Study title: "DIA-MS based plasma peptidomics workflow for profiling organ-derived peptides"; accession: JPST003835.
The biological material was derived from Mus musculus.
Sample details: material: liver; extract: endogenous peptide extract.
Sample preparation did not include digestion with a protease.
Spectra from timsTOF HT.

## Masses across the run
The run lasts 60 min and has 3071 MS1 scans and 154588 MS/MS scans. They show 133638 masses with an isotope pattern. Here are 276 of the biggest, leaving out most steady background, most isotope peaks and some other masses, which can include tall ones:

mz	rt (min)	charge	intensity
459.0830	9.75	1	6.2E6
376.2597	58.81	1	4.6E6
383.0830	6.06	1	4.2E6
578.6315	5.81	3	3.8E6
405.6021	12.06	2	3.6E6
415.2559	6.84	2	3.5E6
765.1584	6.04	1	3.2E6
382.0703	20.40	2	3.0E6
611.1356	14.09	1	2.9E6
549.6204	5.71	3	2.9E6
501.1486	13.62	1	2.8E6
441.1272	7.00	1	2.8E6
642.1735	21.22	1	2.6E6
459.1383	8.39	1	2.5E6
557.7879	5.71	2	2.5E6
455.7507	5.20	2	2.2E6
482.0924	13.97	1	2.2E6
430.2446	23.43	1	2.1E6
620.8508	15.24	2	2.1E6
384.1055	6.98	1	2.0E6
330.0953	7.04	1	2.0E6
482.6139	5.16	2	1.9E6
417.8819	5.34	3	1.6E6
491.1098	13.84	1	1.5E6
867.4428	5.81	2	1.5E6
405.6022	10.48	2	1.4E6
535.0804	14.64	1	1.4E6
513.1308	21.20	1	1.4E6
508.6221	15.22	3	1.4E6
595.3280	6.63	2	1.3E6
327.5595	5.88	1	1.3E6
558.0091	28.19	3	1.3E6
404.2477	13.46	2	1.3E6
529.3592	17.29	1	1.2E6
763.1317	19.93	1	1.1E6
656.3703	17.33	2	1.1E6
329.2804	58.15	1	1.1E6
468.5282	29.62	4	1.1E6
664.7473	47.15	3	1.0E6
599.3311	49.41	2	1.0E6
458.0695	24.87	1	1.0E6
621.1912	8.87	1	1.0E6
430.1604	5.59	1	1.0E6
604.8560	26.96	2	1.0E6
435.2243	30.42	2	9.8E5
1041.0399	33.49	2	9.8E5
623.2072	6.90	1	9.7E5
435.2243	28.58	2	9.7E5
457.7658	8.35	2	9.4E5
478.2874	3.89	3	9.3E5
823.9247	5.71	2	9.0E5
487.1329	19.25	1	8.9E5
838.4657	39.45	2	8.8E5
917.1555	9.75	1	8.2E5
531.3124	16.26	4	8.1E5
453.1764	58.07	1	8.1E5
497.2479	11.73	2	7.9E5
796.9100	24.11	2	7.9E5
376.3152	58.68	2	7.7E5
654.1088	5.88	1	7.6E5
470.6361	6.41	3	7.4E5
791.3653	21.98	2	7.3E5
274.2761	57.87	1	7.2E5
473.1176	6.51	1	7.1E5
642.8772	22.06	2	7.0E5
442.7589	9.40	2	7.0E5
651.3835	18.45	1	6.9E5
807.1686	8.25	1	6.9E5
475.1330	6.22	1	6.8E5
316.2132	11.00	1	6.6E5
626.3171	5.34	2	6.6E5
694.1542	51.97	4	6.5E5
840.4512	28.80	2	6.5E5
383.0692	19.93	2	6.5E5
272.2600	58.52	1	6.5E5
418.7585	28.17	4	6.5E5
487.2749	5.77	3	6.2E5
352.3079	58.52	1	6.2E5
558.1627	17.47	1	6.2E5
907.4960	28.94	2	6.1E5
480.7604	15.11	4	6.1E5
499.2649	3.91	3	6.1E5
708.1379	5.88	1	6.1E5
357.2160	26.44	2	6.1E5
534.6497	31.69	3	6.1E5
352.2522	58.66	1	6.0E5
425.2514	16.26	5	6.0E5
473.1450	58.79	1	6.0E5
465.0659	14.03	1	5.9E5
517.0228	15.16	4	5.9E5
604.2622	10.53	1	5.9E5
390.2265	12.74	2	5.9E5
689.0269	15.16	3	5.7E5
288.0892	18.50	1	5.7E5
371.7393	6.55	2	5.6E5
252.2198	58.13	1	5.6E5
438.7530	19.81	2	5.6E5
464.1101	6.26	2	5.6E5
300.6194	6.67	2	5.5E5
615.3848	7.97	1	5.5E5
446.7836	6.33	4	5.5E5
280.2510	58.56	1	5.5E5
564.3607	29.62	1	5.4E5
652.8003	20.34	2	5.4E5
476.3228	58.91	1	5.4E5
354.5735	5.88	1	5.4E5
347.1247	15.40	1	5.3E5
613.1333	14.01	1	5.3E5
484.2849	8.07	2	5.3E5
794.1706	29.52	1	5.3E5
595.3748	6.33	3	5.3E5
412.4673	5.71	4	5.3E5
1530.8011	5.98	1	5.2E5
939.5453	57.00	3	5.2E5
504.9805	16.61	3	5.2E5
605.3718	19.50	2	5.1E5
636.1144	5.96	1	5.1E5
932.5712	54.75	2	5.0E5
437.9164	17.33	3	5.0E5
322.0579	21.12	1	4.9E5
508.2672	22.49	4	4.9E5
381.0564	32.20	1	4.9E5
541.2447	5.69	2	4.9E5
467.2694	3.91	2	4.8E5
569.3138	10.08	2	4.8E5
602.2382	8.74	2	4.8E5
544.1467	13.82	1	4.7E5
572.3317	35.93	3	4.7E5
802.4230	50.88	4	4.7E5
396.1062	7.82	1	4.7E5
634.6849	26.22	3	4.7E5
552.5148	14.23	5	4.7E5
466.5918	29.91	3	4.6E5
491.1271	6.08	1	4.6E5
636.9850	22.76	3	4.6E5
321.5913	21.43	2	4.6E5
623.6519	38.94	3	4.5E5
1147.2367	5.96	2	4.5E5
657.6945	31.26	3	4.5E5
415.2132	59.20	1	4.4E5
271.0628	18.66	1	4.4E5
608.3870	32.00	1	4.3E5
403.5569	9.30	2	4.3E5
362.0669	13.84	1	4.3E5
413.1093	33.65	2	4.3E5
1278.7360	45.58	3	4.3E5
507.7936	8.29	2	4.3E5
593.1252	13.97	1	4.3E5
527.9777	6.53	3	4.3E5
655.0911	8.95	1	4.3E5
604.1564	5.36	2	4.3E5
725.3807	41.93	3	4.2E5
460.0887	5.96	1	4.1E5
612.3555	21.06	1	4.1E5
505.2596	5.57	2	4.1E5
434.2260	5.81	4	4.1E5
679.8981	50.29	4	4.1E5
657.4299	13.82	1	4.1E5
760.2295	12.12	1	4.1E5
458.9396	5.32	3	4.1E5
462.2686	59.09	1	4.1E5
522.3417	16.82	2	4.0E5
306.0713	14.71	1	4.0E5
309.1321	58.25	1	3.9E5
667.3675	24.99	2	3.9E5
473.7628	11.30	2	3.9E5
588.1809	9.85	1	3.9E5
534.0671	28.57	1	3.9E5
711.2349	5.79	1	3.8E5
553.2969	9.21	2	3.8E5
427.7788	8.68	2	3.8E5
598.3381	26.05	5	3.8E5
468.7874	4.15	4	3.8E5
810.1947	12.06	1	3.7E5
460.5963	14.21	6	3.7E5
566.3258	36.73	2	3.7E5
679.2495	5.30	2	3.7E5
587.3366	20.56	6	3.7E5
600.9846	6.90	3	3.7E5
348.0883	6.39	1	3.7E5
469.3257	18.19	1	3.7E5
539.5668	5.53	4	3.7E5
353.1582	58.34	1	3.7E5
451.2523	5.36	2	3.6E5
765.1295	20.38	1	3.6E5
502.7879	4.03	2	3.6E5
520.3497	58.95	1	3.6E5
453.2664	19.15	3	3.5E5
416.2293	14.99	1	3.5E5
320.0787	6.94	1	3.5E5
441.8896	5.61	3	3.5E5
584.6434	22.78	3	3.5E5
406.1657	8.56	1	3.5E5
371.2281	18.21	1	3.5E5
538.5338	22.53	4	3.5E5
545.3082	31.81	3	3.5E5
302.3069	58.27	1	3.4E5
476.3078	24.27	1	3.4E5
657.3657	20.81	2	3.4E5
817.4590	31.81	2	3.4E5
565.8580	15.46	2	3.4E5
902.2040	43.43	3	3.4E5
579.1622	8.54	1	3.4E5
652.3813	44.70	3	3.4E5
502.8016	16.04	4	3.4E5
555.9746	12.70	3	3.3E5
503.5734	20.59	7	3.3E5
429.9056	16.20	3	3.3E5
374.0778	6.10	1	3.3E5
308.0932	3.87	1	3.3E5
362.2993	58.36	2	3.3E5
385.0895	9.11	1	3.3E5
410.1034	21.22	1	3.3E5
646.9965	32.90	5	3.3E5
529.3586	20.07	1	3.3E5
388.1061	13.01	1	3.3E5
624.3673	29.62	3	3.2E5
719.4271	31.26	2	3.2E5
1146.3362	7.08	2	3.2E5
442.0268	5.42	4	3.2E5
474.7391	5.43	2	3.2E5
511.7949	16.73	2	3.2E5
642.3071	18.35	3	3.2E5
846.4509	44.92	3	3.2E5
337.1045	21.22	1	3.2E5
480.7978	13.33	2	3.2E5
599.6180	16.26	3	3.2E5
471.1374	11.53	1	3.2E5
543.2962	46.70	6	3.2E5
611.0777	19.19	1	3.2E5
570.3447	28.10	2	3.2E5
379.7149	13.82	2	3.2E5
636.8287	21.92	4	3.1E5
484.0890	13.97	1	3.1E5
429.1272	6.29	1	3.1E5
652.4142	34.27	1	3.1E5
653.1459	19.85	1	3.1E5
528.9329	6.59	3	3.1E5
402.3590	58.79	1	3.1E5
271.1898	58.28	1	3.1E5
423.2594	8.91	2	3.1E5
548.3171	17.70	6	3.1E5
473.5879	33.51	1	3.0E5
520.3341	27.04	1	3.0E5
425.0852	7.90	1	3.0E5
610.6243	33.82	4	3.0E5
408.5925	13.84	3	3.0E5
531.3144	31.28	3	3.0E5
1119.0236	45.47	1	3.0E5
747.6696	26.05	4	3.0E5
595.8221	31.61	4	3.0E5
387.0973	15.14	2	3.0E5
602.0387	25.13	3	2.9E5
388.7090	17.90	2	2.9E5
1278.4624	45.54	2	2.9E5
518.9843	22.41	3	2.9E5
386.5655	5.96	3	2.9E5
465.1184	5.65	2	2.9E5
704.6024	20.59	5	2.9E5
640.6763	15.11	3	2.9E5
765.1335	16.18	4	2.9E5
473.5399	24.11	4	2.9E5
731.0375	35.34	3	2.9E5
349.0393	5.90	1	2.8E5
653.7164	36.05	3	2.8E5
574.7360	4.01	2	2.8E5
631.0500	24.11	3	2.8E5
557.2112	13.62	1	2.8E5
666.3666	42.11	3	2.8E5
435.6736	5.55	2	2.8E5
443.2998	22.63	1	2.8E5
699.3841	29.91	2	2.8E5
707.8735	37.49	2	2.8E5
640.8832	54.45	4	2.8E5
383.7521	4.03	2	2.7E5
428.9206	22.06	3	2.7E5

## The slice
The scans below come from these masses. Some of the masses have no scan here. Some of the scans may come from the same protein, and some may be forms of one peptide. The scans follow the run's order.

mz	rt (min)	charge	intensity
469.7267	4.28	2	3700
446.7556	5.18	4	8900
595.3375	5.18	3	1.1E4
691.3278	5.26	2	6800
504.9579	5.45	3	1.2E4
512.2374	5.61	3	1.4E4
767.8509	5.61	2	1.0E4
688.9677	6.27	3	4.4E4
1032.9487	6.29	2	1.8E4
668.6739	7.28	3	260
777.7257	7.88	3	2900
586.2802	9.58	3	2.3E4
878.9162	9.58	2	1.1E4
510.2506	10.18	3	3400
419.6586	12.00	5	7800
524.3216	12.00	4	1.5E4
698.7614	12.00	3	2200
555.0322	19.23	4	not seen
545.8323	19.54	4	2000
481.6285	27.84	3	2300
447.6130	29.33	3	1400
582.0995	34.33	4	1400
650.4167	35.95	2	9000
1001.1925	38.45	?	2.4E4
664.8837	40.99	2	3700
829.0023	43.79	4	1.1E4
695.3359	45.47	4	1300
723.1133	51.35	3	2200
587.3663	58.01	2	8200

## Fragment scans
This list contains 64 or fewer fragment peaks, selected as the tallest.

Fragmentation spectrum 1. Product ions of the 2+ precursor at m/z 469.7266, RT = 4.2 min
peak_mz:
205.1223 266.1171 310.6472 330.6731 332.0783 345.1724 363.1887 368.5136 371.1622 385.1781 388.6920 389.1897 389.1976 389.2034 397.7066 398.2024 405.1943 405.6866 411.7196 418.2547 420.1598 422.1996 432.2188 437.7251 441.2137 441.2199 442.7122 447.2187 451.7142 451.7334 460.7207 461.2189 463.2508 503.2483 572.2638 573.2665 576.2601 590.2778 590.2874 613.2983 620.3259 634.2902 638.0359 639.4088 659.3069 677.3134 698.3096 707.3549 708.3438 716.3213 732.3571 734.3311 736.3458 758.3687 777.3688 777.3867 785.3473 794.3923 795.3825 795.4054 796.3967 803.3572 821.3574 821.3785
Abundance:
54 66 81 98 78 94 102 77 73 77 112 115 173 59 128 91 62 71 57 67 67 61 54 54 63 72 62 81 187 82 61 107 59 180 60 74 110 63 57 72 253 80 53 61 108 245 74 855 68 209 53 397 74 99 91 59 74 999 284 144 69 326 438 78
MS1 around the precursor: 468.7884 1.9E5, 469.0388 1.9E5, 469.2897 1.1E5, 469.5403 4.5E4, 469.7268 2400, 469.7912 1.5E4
Peak identities:
205.1223 y2+
345.1724 y4-H2O+
363.1887 y4+
388.6920 y8-H2O++
389.1897 y8-NH3++
441.2137 y9++
447.2187 b5+
460.7207 parent-H2O++
461.2189 parent-NH3++
576.2601 b6+
620.3259 y6+
707.3549 y7+
716.3213 b8-H2O+
734.3311 b8+
777.3688 y8-NH3+
794.3923 y8+
803.3572 b9-H2O+
821.3574 b9+
Candidate sequences:
1. GSSSKEGTSV | 99%

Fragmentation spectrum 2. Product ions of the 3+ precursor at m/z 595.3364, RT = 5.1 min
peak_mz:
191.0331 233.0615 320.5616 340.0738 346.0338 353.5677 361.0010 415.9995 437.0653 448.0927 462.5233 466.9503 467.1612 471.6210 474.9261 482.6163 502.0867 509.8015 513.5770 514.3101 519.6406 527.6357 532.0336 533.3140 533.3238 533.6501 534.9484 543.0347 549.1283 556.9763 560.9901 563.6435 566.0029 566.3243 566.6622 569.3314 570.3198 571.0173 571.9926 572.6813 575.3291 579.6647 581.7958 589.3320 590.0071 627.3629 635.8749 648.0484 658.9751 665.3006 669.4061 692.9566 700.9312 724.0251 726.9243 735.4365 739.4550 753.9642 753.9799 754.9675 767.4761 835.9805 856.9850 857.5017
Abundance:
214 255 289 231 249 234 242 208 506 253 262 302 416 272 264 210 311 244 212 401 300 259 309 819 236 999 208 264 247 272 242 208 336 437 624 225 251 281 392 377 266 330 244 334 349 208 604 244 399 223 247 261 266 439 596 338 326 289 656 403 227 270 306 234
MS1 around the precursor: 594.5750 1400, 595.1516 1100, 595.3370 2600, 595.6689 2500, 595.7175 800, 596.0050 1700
Peak identities:
533.3140 y5+
589.3320 parent-H2O+++
627.3629 y11-NH3++
635.8749 y11++
726.9243 y13-NH3++
735.4365 y13++
856.9850 y16++
Candidate sequences:
1. ADGAAKAEPKRRSARLS | 90%

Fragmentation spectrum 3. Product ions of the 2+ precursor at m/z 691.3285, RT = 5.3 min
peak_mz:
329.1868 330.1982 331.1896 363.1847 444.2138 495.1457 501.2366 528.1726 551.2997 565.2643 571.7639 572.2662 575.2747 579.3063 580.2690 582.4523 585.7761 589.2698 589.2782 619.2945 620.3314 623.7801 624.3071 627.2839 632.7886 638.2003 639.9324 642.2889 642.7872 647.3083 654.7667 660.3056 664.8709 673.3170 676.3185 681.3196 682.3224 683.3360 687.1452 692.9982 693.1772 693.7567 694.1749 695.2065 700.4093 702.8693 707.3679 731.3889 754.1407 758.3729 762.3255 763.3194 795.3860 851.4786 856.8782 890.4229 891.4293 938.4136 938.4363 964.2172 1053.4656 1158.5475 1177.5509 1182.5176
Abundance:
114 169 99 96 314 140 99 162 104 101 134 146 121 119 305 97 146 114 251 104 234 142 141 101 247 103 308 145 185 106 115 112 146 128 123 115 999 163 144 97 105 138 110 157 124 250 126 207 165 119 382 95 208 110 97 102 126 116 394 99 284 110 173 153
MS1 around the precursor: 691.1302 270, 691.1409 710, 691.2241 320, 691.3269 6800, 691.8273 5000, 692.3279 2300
Compared with scan 1, this peptide measures about 443.20 Da heavier. Shared peaks include scan 1's y4+, y6+ and y7+. Shifted by that mass: that scan's b5+ to 890.4229 (b9+ here), b8+ to 1177.5509 (b12+ here).
Peak identities:
329.1868 b3+
363.1847 y4+
444.2138 b4+
501.2366 b5+
580.2690 b12-H2O++
589.2698 b12++
620.3314 y6+
623.7801 b13-H2O++
627.2839 y13++
632.7886 b13++
682.3224 parent-H2O++
707.3679 y7+
762.3255 b8+
890.4229 b9+
938.4363 y10+
1053.4656 y11+
1177.5509 b12+
1182.5176 y12+
Candidate sequences:
1. KAEDGSSSKEGTSV | 99%

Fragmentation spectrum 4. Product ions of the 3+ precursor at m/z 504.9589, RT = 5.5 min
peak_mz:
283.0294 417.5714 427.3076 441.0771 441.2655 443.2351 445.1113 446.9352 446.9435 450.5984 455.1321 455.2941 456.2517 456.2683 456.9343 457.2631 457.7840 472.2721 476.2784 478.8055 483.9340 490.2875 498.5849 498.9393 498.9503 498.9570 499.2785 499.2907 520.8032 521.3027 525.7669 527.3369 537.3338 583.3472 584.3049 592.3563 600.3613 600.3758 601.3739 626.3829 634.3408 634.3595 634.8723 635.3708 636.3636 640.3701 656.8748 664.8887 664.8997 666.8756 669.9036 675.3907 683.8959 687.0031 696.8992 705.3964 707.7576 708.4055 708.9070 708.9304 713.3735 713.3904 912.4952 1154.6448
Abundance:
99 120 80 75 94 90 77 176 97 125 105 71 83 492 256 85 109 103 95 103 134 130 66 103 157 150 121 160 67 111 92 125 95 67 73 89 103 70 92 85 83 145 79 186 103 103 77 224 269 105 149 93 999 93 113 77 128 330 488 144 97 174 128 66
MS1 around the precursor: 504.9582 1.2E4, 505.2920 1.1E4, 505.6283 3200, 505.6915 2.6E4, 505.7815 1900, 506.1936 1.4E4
Peak identities:
456.2517 y4-NH3+
478.8055 y8++
498.9503 parent-H2O+++
499.2785 parent-NH3+++
520.8032 b9++
600.3613 y10++
601.3739 y5+
634.3595 b11++
664.8887 y11++
675.3907 b12-NH3++
683.8959 b12++
708.4055 y12++
708.9070 y12++ M+1
912.4952 b8+
1154.6448 b10+
Candidate sequences:
1. PSEKDRAKKNLVQ | 99%

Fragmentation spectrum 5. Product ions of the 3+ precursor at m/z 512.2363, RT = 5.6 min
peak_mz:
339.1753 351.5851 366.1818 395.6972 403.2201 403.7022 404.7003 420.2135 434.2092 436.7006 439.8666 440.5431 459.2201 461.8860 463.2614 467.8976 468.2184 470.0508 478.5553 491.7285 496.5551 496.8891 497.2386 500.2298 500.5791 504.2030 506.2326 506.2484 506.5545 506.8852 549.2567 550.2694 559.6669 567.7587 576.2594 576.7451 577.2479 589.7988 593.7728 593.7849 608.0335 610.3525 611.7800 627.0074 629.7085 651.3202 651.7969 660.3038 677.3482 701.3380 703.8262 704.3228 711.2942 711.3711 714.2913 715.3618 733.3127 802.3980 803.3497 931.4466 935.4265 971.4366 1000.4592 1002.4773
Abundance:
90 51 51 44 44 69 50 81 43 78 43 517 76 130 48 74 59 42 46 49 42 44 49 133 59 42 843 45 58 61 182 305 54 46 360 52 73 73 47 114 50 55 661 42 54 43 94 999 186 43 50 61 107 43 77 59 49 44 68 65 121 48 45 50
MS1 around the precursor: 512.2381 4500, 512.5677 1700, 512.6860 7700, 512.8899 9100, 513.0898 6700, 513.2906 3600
Peak identities:
339.1753 y6++
366.1818 b4-H2O+
403.7022 y7++
420.2135 y4+
440.5431 y12+++
459.2201 y8-H2O++
468.2184 y8++
506.2326 parent-H2O+++
506.5545 parent-NH3+++
506.8852 parent-NH3+++ M+1
549.2567 y5+
567.7587 y10-NH3++
576.2594 y10++
593.7728 b11++
611.7800 y11++
651.7969 y12-NH3++
660.3038 y12++
677.3482 y6+
701.3380 b13++
703.8262 y13++
704.3228 y13++ M+1
711.2942 b7-H2O+
935.4265 y8+
Candidate sequences:
1. QSPASEEEKEAKSD | 99%

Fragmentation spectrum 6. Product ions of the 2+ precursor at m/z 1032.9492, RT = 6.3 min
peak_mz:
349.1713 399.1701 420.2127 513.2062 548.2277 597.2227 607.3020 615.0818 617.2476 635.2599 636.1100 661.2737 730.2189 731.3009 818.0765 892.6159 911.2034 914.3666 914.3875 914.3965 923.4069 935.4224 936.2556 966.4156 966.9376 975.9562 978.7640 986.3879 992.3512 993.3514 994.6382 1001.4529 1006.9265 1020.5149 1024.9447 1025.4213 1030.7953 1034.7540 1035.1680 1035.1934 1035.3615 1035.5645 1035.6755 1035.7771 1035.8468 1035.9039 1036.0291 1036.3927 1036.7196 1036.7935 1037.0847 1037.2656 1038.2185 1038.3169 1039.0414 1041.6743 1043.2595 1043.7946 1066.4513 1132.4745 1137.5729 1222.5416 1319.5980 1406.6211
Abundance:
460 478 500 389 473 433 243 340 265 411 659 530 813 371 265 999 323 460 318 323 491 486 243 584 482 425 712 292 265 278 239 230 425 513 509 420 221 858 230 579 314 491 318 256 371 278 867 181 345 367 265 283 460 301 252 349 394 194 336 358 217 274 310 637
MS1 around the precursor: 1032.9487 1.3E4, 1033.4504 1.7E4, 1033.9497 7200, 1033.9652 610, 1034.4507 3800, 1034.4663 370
Against scan 5, the neutral mass is about 530.20 Da heavier. Recurring here: that scan's y4+ and y8+. Moved by the same mass, divided by the ion's charge: that scan's b13++ to 966.4156 (b18++ here).
Peak identities:
349.1713 y3+
420.2127 y4+
914.3875 b9+
914.3965 b17-NH3++
935.4224 y8+
966.4156 b18++
1222.5416 y11+
1319.5980 y12+
1406.6211 y13+
Candidate sequences:
1. GETENQSPASEEEKEAKSD | 90%

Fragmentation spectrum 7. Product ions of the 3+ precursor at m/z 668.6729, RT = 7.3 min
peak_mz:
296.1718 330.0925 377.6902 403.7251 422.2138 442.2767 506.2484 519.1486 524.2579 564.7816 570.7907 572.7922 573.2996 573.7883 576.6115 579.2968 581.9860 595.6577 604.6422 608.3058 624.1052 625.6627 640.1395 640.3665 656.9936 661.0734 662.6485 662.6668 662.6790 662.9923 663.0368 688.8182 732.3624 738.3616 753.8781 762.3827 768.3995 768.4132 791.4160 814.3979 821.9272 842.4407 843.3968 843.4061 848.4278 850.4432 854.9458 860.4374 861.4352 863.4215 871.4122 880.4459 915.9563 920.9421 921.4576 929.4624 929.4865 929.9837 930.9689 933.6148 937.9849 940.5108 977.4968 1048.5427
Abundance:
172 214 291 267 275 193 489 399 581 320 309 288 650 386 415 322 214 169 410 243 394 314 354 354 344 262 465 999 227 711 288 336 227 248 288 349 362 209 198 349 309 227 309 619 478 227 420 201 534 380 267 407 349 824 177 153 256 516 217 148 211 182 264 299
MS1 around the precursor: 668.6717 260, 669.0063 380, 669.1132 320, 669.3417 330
Peak identities:
296.1718 b3-H2O+
442.2767 b4+
506.2484 b10-NH3++
524.2579 y10++
572.7922 y11++
608.3058 y12++
662.6668 parent-H2O+++
662.9923 parent-NH3+++
738.3616 y14++
762.3827 b15-NH3++
791.4160 y7+
843.4061 b8-NH3+
848.4278 y8+
860.4374 b8+
871.4122 b17-NH3++
920.9421 b18-NH3++
929.4624 b18++
Candidate sequences:
1. QGKKSEMAPAQGQKASMVQ | 90%

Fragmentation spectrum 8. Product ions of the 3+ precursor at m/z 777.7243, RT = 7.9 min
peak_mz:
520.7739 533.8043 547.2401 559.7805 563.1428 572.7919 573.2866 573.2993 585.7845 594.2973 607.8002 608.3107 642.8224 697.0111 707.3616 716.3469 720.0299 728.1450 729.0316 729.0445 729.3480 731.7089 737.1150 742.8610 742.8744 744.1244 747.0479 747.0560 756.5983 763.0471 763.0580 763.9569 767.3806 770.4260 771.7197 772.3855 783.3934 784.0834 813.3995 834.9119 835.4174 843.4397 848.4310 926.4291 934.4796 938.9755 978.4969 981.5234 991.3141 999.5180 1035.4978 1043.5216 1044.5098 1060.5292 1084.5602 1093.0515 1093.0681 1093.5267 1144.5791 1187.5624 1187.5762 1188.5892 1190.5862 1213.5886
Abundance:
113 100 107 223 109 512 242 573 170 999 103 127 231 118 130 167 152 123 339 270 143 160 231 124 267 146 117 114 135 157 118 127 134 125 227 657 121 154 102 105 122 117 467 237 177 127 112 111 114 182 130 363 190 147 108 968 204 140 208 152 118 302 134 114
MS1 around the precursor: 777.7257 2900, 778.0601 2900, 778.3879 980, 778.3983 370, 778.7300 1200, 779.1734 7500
Relative to scan 7, this peptide measures about 327.15 Da heavier. Recurring here: that scan's y8+, y11++ and y12++. Shifted by that mass, divided by the ion's charge: that scan's b8+ to 1187.5762 (b12+ here), b18++ to 1093.0515 (b22++ here).
Peak identities:
572.7919 y11++
585.7845 b12-NH3++
594.2973 b12++
608.3107 y12++
642.8224 b13++
729.3480 y14-H2O++
771.7197 parent-H2O+++
834.9119 b17++
835.4174 b17++ M+1
848.4310 y8+
934.4796 b19++
1043.5216 b21++
1093.0515 b22++
1144.5791 y11+
1187.5762 b12+
Candidate sequences:
1. AAANQGKKSEMAPAQGQKASMVQ | 90%

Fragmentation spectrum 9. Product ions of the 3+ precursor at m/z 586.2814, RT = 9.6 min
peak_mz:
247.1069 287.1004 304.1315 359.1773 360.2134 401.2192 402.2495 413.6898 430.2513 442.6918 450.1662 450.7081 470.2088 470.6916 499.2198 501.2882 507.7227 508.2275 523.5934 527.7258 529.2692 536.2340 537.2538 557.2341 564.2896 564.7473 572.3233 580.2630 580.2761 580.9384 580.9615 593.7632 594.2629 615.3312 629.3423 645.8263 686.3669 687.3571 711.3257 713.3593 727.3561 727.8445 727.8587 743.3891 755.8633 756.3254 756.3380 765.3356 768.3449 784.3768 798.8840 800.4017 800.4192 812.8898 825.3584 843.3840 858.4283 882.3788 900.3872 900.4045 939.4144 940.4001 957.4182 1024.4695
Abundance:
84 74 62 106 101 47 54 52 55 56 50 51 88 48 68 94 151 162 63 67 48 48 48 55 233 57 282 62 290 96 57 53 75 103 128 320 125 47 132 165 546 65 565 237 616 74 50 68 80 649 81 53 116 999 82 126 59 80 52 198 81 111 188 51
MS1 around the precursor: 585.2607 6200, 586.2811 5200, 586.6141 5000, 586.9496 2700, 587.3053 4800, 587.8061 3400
Peak identities:
247.1069 y3+
287.1004 y4-NH3+
430.2513 b4+
450.1662 y5-NH3+
450.7081 y9++
470.6916 y10-NH3++
501.2882 b5+
507.7227 y11++
508.2275 y11++ M+1
527.7258 y12-NH3++
536.2340 y12++
564.2896 b14++
564.7473 y13++
572.3233 b6+
580.2761 parent-H2O+++
629.3423 b7+
645.8263 b15++
686.3669 b8+
727.3561 b16++
727.8587 b16++ M+1
743.3891 b9+
755.8633 b17++
765.3356 y18++
784.3768 b18++
800.4017 b10+
812.8898 b19++
843.3840 y8+
900.4045 y9+
940.4001 y10-NH3+
957.4182 y10+
Candidate sequences:
1. VKMAAAGGGGGGGRYYGGGN | 99%

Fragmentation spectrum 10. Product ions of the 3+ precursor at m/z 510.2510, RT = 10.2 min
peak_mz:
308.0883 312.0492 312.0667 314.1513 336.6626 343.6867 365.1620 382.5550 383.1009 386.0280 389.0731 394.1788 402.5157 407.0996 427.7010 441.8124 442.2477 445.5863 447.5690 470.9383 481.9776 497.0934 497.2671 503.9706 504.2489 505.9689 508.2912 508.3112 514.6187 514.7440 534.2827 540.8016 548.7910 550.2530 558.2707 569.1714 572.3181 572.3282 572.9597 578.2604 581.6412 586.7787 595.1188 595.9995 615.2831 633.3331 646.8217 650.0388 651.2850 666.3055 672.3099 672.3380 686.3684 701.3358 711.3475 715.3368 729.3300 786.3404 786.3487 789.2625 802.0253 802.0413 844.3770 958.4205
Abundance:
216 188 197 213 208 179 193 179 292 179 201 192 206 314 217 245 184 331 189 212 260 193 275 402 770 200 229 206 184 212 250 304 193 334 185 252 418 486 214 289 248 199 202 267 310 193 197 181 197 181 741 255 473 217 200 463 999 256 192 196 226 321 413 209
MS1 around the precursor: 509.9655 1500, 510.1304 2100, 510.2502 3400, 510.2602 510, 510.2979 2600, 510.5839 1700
Compared with scan 9, the neutral mass is about 228.09 Da lighter. Recurring here: scan 9's b6+ and b8+. Shifted by that mass, divided by the ion's charge: that scan's y8+ to 615.2831 (y5+ here), y9+ to 672.3099 (y6+ here), y9++ to 336.6626 (y6++ here), y10+ to 729.3300 (y7+ here), y18++ to 651.2850 (y15++ here).
Peak identities:
336.6626 y6++
343.6867 b8++
504.2489 parent-H2O+++
550.2530 y13++
558.2707 y4+
572.3181 b6+
615.2831 y5+
651.2850 y15++
672.3099 y6+
686.3684 b8+
715.3368 y16++
729.3300 y7+
786.3487 y8+
Candidate sequences:
1. VKMAAAGGGGGGGRYYG | 99%

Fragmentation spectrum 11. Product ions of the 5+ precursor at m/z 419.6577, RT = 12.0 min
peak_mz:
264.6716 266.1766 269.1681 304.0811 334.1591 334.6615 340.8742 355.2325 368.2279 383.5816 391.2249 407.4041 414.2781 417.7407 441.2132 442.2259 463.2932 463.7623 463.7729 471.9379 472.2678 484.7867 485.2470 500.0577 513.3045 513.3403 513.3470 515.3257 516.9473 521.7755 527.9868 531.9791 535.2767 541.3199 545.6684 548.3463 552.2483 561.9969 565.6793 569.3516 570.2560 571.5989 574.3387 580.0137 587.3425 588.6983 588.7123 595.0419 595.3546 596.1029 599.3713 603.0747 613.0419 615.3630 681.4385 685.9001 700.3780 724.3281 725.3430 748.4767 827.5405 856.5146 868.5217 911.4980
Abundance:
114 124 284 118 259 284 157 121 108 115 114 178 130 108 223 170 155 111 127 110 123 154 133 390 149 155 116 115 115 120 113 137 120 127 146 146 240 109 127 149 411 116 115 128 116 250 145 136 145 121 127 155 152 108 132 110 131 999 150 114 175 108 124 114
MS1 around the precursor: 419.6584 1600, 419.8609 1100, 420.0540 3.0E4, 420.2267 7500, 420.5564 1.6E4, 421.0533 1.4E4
Peak identities:
414.2781 y7++
442.2259 b4+
513.3403 y13+++
827.5405 y7+
Candidate sequences:
1. PSEKDRAKKNLVQRLALK | 60%
2. something else | 40%

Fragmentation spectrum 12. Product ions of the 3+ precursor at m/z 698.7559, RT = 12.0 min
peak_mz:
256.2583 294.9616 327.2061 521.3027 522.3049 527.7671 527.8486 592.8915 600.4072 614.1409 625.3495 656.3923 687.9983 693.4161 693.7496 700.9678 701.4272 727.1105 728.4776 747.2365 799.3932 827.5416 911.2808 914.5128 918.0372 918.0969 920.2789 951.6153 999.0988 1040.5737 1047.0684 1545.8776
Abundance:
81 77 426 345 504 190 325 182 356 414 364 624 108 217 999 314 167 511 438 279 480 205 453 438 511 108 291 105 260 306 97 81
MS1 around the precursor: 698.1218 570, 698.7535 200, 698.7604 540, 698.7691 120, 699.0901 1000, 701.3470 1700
Peak identities:
527.8486 y9++
600.4072 y5+
625.3495 b11-H2O++
728.4776 y6+
827.5416 y7+
918.0372 b16++
999.0988 y17++
1040.5737 b9+
Candidate sequences:
1. PSEKDRAKKNLVQRLALK | 90%

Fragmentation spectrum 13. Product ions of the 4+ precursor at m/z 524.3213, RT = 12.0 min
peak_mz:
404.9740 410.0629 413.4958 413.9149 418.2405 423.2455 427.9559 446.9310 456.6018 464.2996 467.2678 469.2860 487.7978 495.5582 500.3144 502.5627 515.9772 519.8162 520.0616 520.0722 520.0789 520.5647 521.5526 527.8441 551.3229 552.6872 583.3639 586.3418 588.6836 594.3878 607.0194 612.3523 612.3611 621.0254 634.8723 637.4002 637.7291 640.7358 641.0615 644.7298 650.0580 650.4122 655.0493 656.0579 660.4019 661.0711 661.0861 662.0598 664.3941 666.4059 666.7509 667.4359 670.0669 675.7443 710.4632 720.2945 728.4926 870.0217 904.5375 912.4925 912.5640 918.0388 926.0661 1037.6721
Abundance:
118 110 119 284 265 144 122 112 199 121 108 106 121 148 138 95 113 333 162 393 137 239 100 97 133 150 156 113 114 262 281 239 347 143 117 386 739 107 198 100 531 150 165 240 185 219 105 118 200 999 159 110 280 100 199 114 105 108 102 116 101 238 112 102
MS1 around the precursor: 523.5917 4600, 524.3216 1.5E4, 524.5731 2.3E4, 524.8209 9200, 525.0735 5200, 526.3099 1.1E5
The same neutral mass as scan 12, at another charge and at about the same time. Recurring here: that scan's b16++, y6+ and y9++.
Peak identities:
423.2455 b11+++
519.8162 parent-H2O++++
520.0616 parent-NH3++++
520.0722 parent-H2O++++ M+1
527.8441 y9++
588.6836 b15+++
594.3878 y15+++
612.3611 b16+++
637.4002 y16+++
637.7291 y16+++ M+1
650.0580 b17+++
666.4059 y17+++
728.4926 y6+
912.4925 b8+
918.0388 b16++
Candidate sequences:
1. PSEKDRAKKNLVQRLALK | 98%

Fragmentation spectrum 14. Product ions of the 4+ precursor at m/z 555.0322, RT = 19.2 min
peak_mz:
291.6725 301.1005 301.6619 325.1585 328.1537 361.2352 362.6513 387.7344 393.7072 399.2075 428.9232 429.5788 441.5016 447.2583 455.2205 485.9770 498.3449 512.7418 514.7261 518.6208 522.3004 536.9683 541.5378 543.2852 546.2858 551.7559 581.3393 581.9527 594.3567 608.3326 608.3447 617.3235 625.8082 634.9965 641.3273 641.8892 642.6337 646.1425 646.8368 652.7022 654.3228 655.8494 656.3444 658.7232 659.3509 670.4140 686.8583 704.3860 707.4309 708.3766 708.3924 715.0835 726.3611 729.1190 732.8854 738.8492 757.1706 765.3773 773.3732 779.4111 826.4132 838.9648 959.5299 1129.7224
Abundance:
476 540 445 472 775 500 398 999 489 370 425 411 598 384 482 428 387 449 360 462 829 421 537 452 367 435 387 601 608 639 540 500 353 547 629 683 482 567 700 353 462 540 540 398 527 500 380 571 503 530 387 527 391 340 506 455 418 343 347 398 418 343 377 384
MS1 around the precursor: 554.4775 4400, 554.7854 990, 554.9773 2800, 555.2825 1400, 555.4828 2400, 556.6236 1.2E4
Peak identities: none
Candidate sequences: no confident match

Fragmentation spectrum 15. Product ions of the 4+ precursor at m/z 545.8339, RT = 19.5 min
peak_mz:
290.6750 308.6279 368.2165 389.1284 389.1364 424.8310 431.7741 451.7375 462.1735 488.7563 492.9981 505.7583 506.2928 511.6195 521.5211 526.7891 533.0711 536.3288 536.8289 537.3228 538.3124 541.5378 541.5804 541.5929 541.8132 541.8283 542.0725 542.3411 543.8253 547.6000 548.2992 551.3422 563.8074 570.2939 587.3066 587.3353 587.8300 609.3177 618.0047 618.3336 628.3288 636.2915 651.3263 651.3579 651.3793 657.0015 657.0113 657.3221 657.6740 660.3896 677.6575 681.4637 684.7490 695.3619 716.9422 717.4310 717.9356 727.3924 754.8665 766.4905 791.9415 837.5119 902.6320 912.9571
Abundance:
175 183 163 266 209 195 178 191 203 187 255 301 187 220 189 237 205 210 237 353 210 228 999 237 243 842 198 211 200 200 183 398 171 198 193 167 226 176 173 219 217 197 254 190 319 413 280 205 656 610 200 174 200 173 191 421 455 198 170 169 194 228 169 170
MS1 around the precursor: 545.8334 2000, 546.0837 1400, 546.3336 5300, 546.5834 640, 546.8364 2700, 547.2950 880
Peak identities:
541.5804 parent-NH3++++
541.8283 parent-NH3++++ M+1
551.3422 y9-NH3++
618.3336 b5-NH3+
651.3793 y11-H2O++
660.3896 y11++
684.7490 y17+++
716.9422 y12++
837.5119 y14++
Candidate sequences:
1. QHLKQLLSNQPLTKKLYK | 50%
2. something else | 50%

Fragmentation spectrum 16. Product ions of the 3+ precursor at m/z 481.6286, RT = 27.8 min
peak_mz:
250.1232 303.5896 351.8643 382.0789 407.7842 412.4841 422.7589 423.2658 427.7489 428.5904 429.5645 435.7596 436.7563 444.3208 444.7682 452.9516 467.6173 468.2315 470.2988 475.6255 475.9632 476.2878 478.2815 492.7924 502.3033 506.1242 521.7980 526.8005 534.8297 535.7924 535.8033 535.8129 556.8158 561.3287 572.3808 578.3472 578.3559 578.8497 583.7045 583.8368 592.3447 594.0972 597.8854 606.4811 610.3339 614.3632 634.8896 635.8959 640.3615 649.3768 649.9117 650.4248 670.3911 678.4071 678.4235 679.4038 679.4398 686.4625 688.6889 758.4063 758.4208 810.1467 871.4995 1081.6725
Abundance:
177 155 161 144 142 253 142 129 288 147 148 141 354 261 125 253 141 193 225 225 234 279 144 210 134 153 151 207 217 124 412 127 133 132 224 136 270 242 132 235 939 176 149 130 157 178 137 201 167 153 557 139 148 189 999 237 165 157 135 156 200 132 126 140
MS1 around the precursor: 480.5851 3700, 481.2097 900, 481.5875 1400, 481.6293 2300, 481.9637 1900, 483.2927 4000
Peak identities:
444.3208 y4+
475.6255 parent-H2O+++
475.9632 parent-H2O+++ M+1
526.8005 b10-H2O++
535.8033 b10++
572.3808 y5+
583.8368 b11-NH3++
592.3447 b11++
597.8854 y10-NH3++
649.9117 y11++
678.4235 y12++
758.4208 b7+
871.4995 b8+
1081.6725 y9-NH3+
Candidate sequences:
1. SGSLREKLQAILK | 99%

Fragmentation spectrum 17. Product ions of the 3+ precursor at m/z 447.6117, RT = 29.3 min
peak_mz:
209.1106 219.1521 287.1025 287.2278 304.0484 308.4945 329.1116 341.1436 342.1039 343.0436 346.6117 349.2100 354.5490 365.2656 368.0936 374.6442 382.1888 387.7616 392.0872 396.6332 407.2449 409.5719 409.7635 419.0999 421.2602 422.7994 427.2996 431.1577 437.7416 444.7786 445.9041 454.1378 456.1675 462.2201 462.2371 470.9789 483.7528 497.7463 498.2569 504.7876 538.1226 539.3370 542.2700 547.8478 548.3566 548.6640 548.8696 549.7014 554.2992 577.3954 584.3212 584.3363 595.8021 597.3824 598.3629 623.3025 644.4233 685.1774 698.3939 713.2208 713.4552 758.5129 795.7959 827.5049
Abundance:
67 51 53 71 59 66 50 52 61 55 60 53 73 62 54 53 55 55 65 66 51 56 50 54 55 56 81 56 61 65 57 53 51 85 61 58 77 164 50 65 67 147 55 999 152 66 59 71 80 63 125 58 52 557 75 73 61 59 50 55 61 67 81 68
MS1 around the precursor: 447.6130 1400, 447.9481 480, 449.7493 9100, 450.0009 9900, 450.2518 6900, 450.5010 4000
Peak identities:
219.1521 a2+
349.2100 y5++
421.2602 y3+
539.3370 y8-NH3++
547.8478 y8++
584.3212 y4+
597.3824 y9++
644.4233 b5+
Candidate sequences:
1. FVLRKLYVFR | 99%

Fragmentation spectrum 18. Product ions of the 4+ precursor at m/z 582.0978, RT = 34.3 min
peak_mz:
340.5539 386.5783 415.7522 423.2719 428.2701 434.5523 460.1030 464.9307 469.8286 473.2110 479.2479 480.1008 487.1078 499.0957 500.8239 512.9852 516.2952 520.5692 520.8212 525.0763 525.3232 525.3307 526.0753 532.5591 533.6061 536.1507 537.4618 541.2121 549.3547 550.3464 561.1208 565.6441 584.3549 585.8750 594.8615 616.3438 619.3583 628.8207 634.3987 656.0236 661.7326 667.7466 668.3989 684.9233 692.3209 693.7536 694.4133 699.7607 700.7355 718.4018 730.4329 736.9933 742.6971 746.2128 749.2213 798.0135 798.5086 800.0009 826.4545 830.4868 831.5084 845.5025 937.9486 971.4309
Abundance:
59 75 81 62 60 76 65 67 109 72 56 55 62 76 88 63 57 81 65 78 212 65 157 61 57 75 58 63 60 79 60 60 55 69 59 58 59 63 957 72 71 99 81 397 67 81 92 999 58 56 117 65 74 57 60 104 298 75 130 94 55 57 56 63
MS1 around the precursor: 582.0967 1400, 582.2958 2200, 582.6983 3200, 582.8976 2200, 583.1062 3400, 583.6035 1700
Peak identities:
423.2719 y11+++
500.8239 y8++
525.0763 y18++++
525.3307 y18++++ M+1
550.3464 y9++
585.8750 y10++
634.3987 y11++
684.9233 y12++
699.7607 y18+++
798.0135 y14++
826.4545 b7-H2O+
Candidate sequences:
1. EVPNYKLITPAVVSERLKIR | 90%

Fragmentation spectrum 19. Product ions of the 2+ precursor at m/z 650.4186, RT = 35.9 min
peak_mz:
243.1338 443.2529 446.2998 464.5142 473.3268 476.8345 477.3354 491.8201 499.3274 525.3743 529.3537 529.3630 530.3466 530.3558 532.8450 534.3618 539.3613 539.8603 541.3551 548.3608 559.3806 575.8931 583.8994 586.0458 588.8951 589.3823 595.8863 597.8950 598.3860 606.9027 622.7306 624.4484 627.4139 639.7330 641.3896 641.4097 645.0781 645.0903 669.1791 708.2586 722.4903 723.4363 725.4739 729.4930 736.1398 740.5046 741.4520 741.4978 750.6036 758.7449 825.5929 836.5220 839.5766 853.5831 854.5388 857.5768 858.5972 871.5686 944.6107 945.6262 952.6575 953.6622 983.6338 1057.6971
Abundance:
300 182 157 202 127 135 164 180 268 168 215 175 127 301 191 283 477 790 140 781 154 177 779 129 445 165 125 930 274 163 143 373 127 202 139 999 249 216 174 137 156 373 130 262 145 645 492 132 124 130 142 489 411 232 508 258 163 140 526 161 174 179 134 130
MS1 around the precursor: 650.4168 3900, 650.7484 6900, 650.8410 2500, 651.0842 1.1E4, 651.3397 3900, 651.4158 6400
Peak identities:
243.1338 b2+
443.2529 b4+
446.2998 y4+
491.8201 b9++
529.3537 y10++
539.3613 b10-H2O++
548.3608 b10++
559.3806 y5+
588.8951 b11-H2O++
589.3823 b11-NH3++
597.8950 b11++
641.4097 parent-H2O++
723.4363 b7-H2O+
729.4930 y7+
741.4520 b7+
836.5220 b8-H2O+
839.5766 y8-H2O+
854.5388 b8+
857.5768 y8+
944.6107 y9+
1057.6971 y10+
Candidate sequences:
1. ELLSKGLIKLVS | 99%

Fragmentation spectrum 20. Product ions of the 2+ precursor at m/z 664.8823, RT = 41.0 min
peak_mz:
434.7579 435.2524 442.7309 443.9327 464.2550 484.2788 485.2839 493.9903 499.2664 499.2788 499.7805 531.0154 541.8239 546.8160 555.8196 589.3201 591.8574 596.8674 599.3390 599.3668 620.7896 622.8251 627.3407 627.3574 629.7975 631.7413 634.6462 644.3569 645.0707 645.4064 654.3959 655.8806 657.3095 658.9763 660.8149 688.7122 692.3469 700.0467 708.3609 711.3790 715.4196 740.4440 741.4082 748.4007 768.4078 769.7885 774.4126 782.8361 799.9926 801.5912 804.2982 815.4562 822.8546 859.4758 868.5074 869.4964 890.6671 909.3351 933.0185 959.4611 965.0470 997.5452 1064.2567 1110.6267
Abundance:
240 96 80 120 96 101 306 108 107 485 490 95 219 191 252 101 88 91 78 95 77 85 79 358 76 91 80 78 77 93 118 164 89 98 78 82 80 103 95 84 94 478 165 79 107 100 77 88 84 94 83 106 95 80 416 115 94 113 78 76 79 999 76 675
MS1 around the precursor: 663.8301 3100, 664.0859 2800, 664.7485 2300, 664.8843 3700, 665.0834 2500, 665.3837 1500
Peak identities:
434.7579 b9++
484.2788 int(LQEL)
485.2839 b5+
499.2788 b10++
499.7805 b10++ M+1
546.8160 b11-H2O++
555.8196 b11++
589.3201 y5+
599.3668 a7+
627.3574 b7+
655.8806 parent-H2O++
740.4440 b8+
868.5074 b9+
997.5452 b10+
1110.6267 b11+
Candidate sequences:
1. GSLARAALQELLS | 99%

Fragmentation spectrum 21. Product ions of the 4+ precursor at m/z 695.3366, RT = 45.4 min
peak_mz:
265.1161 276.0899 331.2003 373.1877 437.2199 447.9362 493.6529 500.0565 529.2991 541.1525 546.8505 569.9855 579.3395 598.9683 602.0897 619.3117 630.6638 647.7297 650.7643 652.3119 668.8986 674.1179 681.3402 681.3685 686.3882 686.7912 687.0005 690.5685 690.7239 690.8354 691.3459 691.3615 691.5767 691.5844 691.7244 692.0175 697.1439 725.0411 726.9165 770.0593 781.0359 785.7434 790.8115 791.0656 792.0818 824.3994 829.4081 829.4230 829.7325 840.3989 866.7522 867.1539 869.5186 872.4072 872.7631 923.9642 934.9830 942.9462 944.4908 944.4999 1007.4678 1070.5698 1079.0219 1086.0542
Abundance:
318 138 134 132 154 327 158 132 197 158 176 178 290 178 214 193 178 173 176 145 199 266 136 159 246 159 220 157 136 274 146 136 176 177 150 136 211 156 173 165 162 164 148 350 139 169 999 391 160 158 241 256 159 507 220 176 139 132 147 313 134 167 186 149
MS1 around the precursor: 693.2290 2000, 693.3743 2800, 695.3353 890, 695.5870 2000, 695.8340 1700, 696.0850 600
Peak identities:
265.1161 a2+
331.2003 y3+
529.2991 y9++
690.8354 parent-H2O++++
791.0656 y20+++
829.4081 y21+++
872.4072 y22+++
944.4908 y8+
Candidate sequences:
1. YEDSNVWHDLSDFLIFNKSHPSK | 90%

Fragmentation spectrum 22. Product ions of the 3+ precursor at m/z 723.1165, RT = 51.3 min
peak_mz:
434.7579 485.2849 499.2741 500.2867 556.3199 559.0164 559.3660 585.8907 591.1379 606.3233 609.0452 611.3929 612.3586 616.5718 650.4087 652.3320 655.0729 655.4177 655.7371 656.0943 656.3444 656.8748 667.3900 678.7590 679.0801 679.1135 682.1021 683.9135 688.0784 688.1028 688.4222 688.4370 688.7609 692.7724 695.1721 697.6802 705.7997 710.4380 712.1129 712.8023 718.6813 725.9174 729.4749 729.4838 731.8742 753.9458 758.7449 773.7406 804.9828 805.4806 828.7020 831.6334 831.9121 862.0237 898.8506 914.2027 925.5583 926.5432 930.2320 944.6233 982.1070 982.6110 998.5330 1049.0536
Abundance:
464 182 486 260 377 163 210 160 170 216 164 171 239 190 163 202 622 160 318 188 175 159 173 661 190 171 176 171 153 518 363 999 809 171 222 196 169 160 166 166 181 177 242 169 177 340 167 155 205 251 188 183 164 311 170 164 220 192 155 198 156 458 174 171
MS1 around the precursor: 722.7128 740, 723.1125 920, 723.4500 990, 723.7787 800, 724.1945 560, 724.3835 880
Against scan 20, this peptide measures about 838.58 Da heavier. Shared peaks include that scan's b5+, b9++ and b10++.
Peak identities:
434.7579 b9++
485.2849 b5+
499.2741 b10++
556.3199 b6+
585.8907 y11++
612.3586 b12++
650.4087 y12++
729.4838 y7+
804.9828 b16++
805.4806 b16++ M+1
925.5583 b18++
944.6233 y9+
982.1070 b19++
Candidate sequences:
1. GSLARAALQELLSKGLIKLVS | 90%

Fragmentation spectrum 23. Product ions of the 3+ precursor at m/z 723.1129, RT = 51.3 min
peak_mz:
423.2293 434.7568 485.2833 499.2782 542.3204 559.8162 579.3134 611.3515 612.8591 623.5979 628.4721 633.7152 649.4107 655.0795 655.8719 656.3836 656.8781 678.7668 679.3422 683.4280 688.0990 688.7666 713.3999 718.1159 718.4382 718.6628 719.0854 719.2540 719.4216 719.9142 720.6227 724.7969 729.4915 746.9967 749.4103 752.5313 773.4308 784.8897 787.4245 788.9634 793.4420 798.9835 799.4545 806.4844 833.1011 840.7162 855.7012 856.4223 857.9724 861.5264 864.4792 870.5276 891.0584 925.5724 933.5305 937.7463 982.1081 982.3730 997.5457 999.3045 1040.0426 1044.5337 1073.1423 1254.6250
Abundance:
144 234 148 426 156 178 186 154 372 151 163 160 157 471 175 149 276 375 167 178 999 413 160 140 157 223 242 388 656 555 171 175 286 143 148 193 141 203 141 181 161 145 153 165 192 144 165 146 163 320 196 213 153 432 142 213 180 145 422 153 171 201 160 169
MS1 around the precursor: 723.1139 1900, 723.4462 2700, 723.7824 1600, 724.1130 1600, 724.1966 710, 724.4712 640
Same precursor as scan 22 and at about the same time. Shared peaks include scan 22's b5+, b9++, b10++, b18++, b19++ and y7+.
Peak identities:
434.7568 b9++
485.2833 b5+
499.2782 b10++
655.8719 b13++
719.9142 b14++
729.4915 y7+
861.5264 b17++
925.5724 b18++
982.1081 b19++
997.5457 b10+
Candidate sequences:
1. GSLARAALQELLSKGLIKLVS | 90%

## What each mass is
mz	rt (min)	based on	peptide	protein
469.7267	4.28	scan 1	GSSSKEGTSV	Rrbp1
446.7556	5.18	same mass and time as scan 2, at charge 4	ADGAAKAEPKRRSARLS	Hmgn1
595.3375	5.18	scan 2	ADGAAKAEPKRRSARLS	Hmgn1
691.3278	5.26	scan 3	KAEDGSSSKEGTSV	Rrbp1
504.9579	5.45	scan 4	PSEKDRAKKNLVQ	Aqp9
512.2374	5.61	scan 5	QSPASEEEKEAKSD	Hmgn1
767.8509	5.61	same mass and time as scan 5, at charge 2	QSPASEEEKEAKSD	Hmgn1
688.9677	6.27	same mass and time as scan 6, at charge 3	GETENQSPASEEEKEAKSD	Hmgn1
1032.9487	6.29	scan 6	GETENQSPASEEEKEAKSD	Hmgn1
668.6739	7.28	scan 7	QGKKSEMAPAQGQKASMVQ	Rrbp1
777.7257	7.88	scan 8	AAANQGKKSEMAPAQGQKASMVQ	Rrbp1
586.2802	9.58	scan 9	VKMAAAGGGGGGGRYYGGGN	Hnrnpl
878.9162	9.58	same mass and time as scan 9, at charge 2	VKMAAAGGGGGGGRYYGGGN	Hnrnpl
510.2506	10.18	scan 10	VKMAAAGGGGGGGRYYG	Hnrnpl
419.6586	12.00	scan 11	PSEKDRAKKNLVQRLALK (uncertain)	Aqp9, if the peptide is right
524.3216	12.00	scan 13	PSEKDRAKKNLVQRLALK	Aqp9
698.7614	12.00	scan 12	PSEKDRAKKNLVQRLALK	Aqp9
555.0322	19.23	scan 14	unknown	-
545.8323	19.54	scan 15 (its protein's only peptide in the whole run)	QHLKQLLSNQPLTKKLYK (only a guess)	Dennd5b, if the peptide is right (rests on one peptide)
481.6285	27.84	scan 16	SGSLREKLQAILK	Pxmp4
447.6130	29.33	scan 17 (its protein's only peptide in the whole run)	FVLRKLYVFR	Ggcx (rests on one peptide)
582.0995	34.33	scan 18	EVPNYKLITPAVVSERLKIR	Rps25
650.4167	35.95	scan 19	ELLSKGLIKLVS	Rps25
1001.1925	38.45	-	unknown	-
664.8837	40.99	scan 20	GSLARAALQELLS	Rps25
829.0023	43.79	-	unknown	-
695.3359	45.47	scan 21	YEDSNVWHDLSDFLIFNKSHPSK	Pxmp4
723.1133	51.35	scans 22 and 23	GSLARAALQELLSKGLIKLVS	Rps25
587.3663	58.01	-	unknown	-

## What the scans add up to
- Scans 1, 3, 7 and 8: 4 peptides of Ribosome-binding protein 1 (Rrbp1, Q99PL5). These scans cover residues 795-817 and 1592-1605 of its 1605 residues.
- Scans 2, 5 and 6: 3 peptides of Non-histone chromosomal protein HMG-14 (Hmgn1, P18608). These scans cover residues 8-24 and 78-96 of its 96 residues.
- Scans 4, 12 and 13: 2 peptides of Aquaporin-9 (Aqp9, Q9JJJ3). These scans cover residues 2-19 of its 295 residues. Scan 11 may belong here too.
- Scans 9 and 10: 2 peptides of Heterogeneous nuclear ribonucleoprotein L (Hnrnpl, Q8R081). These scans cover residues 33-52 of its 586 residues.
- Scans 16 and 21: 2 peptides of Peroxisomal membrane protein 4 (Pxmp4, Q9JJW0). These scans cover residues 57-69 and 190-212 of its 212 residues.
- Scans 18, 19, 20, 22 and 23: 4 peptides of Small ribosomal subunit protein eS25 (Rps25, P62852). These scans cover residues 61-101 of its 125 residues.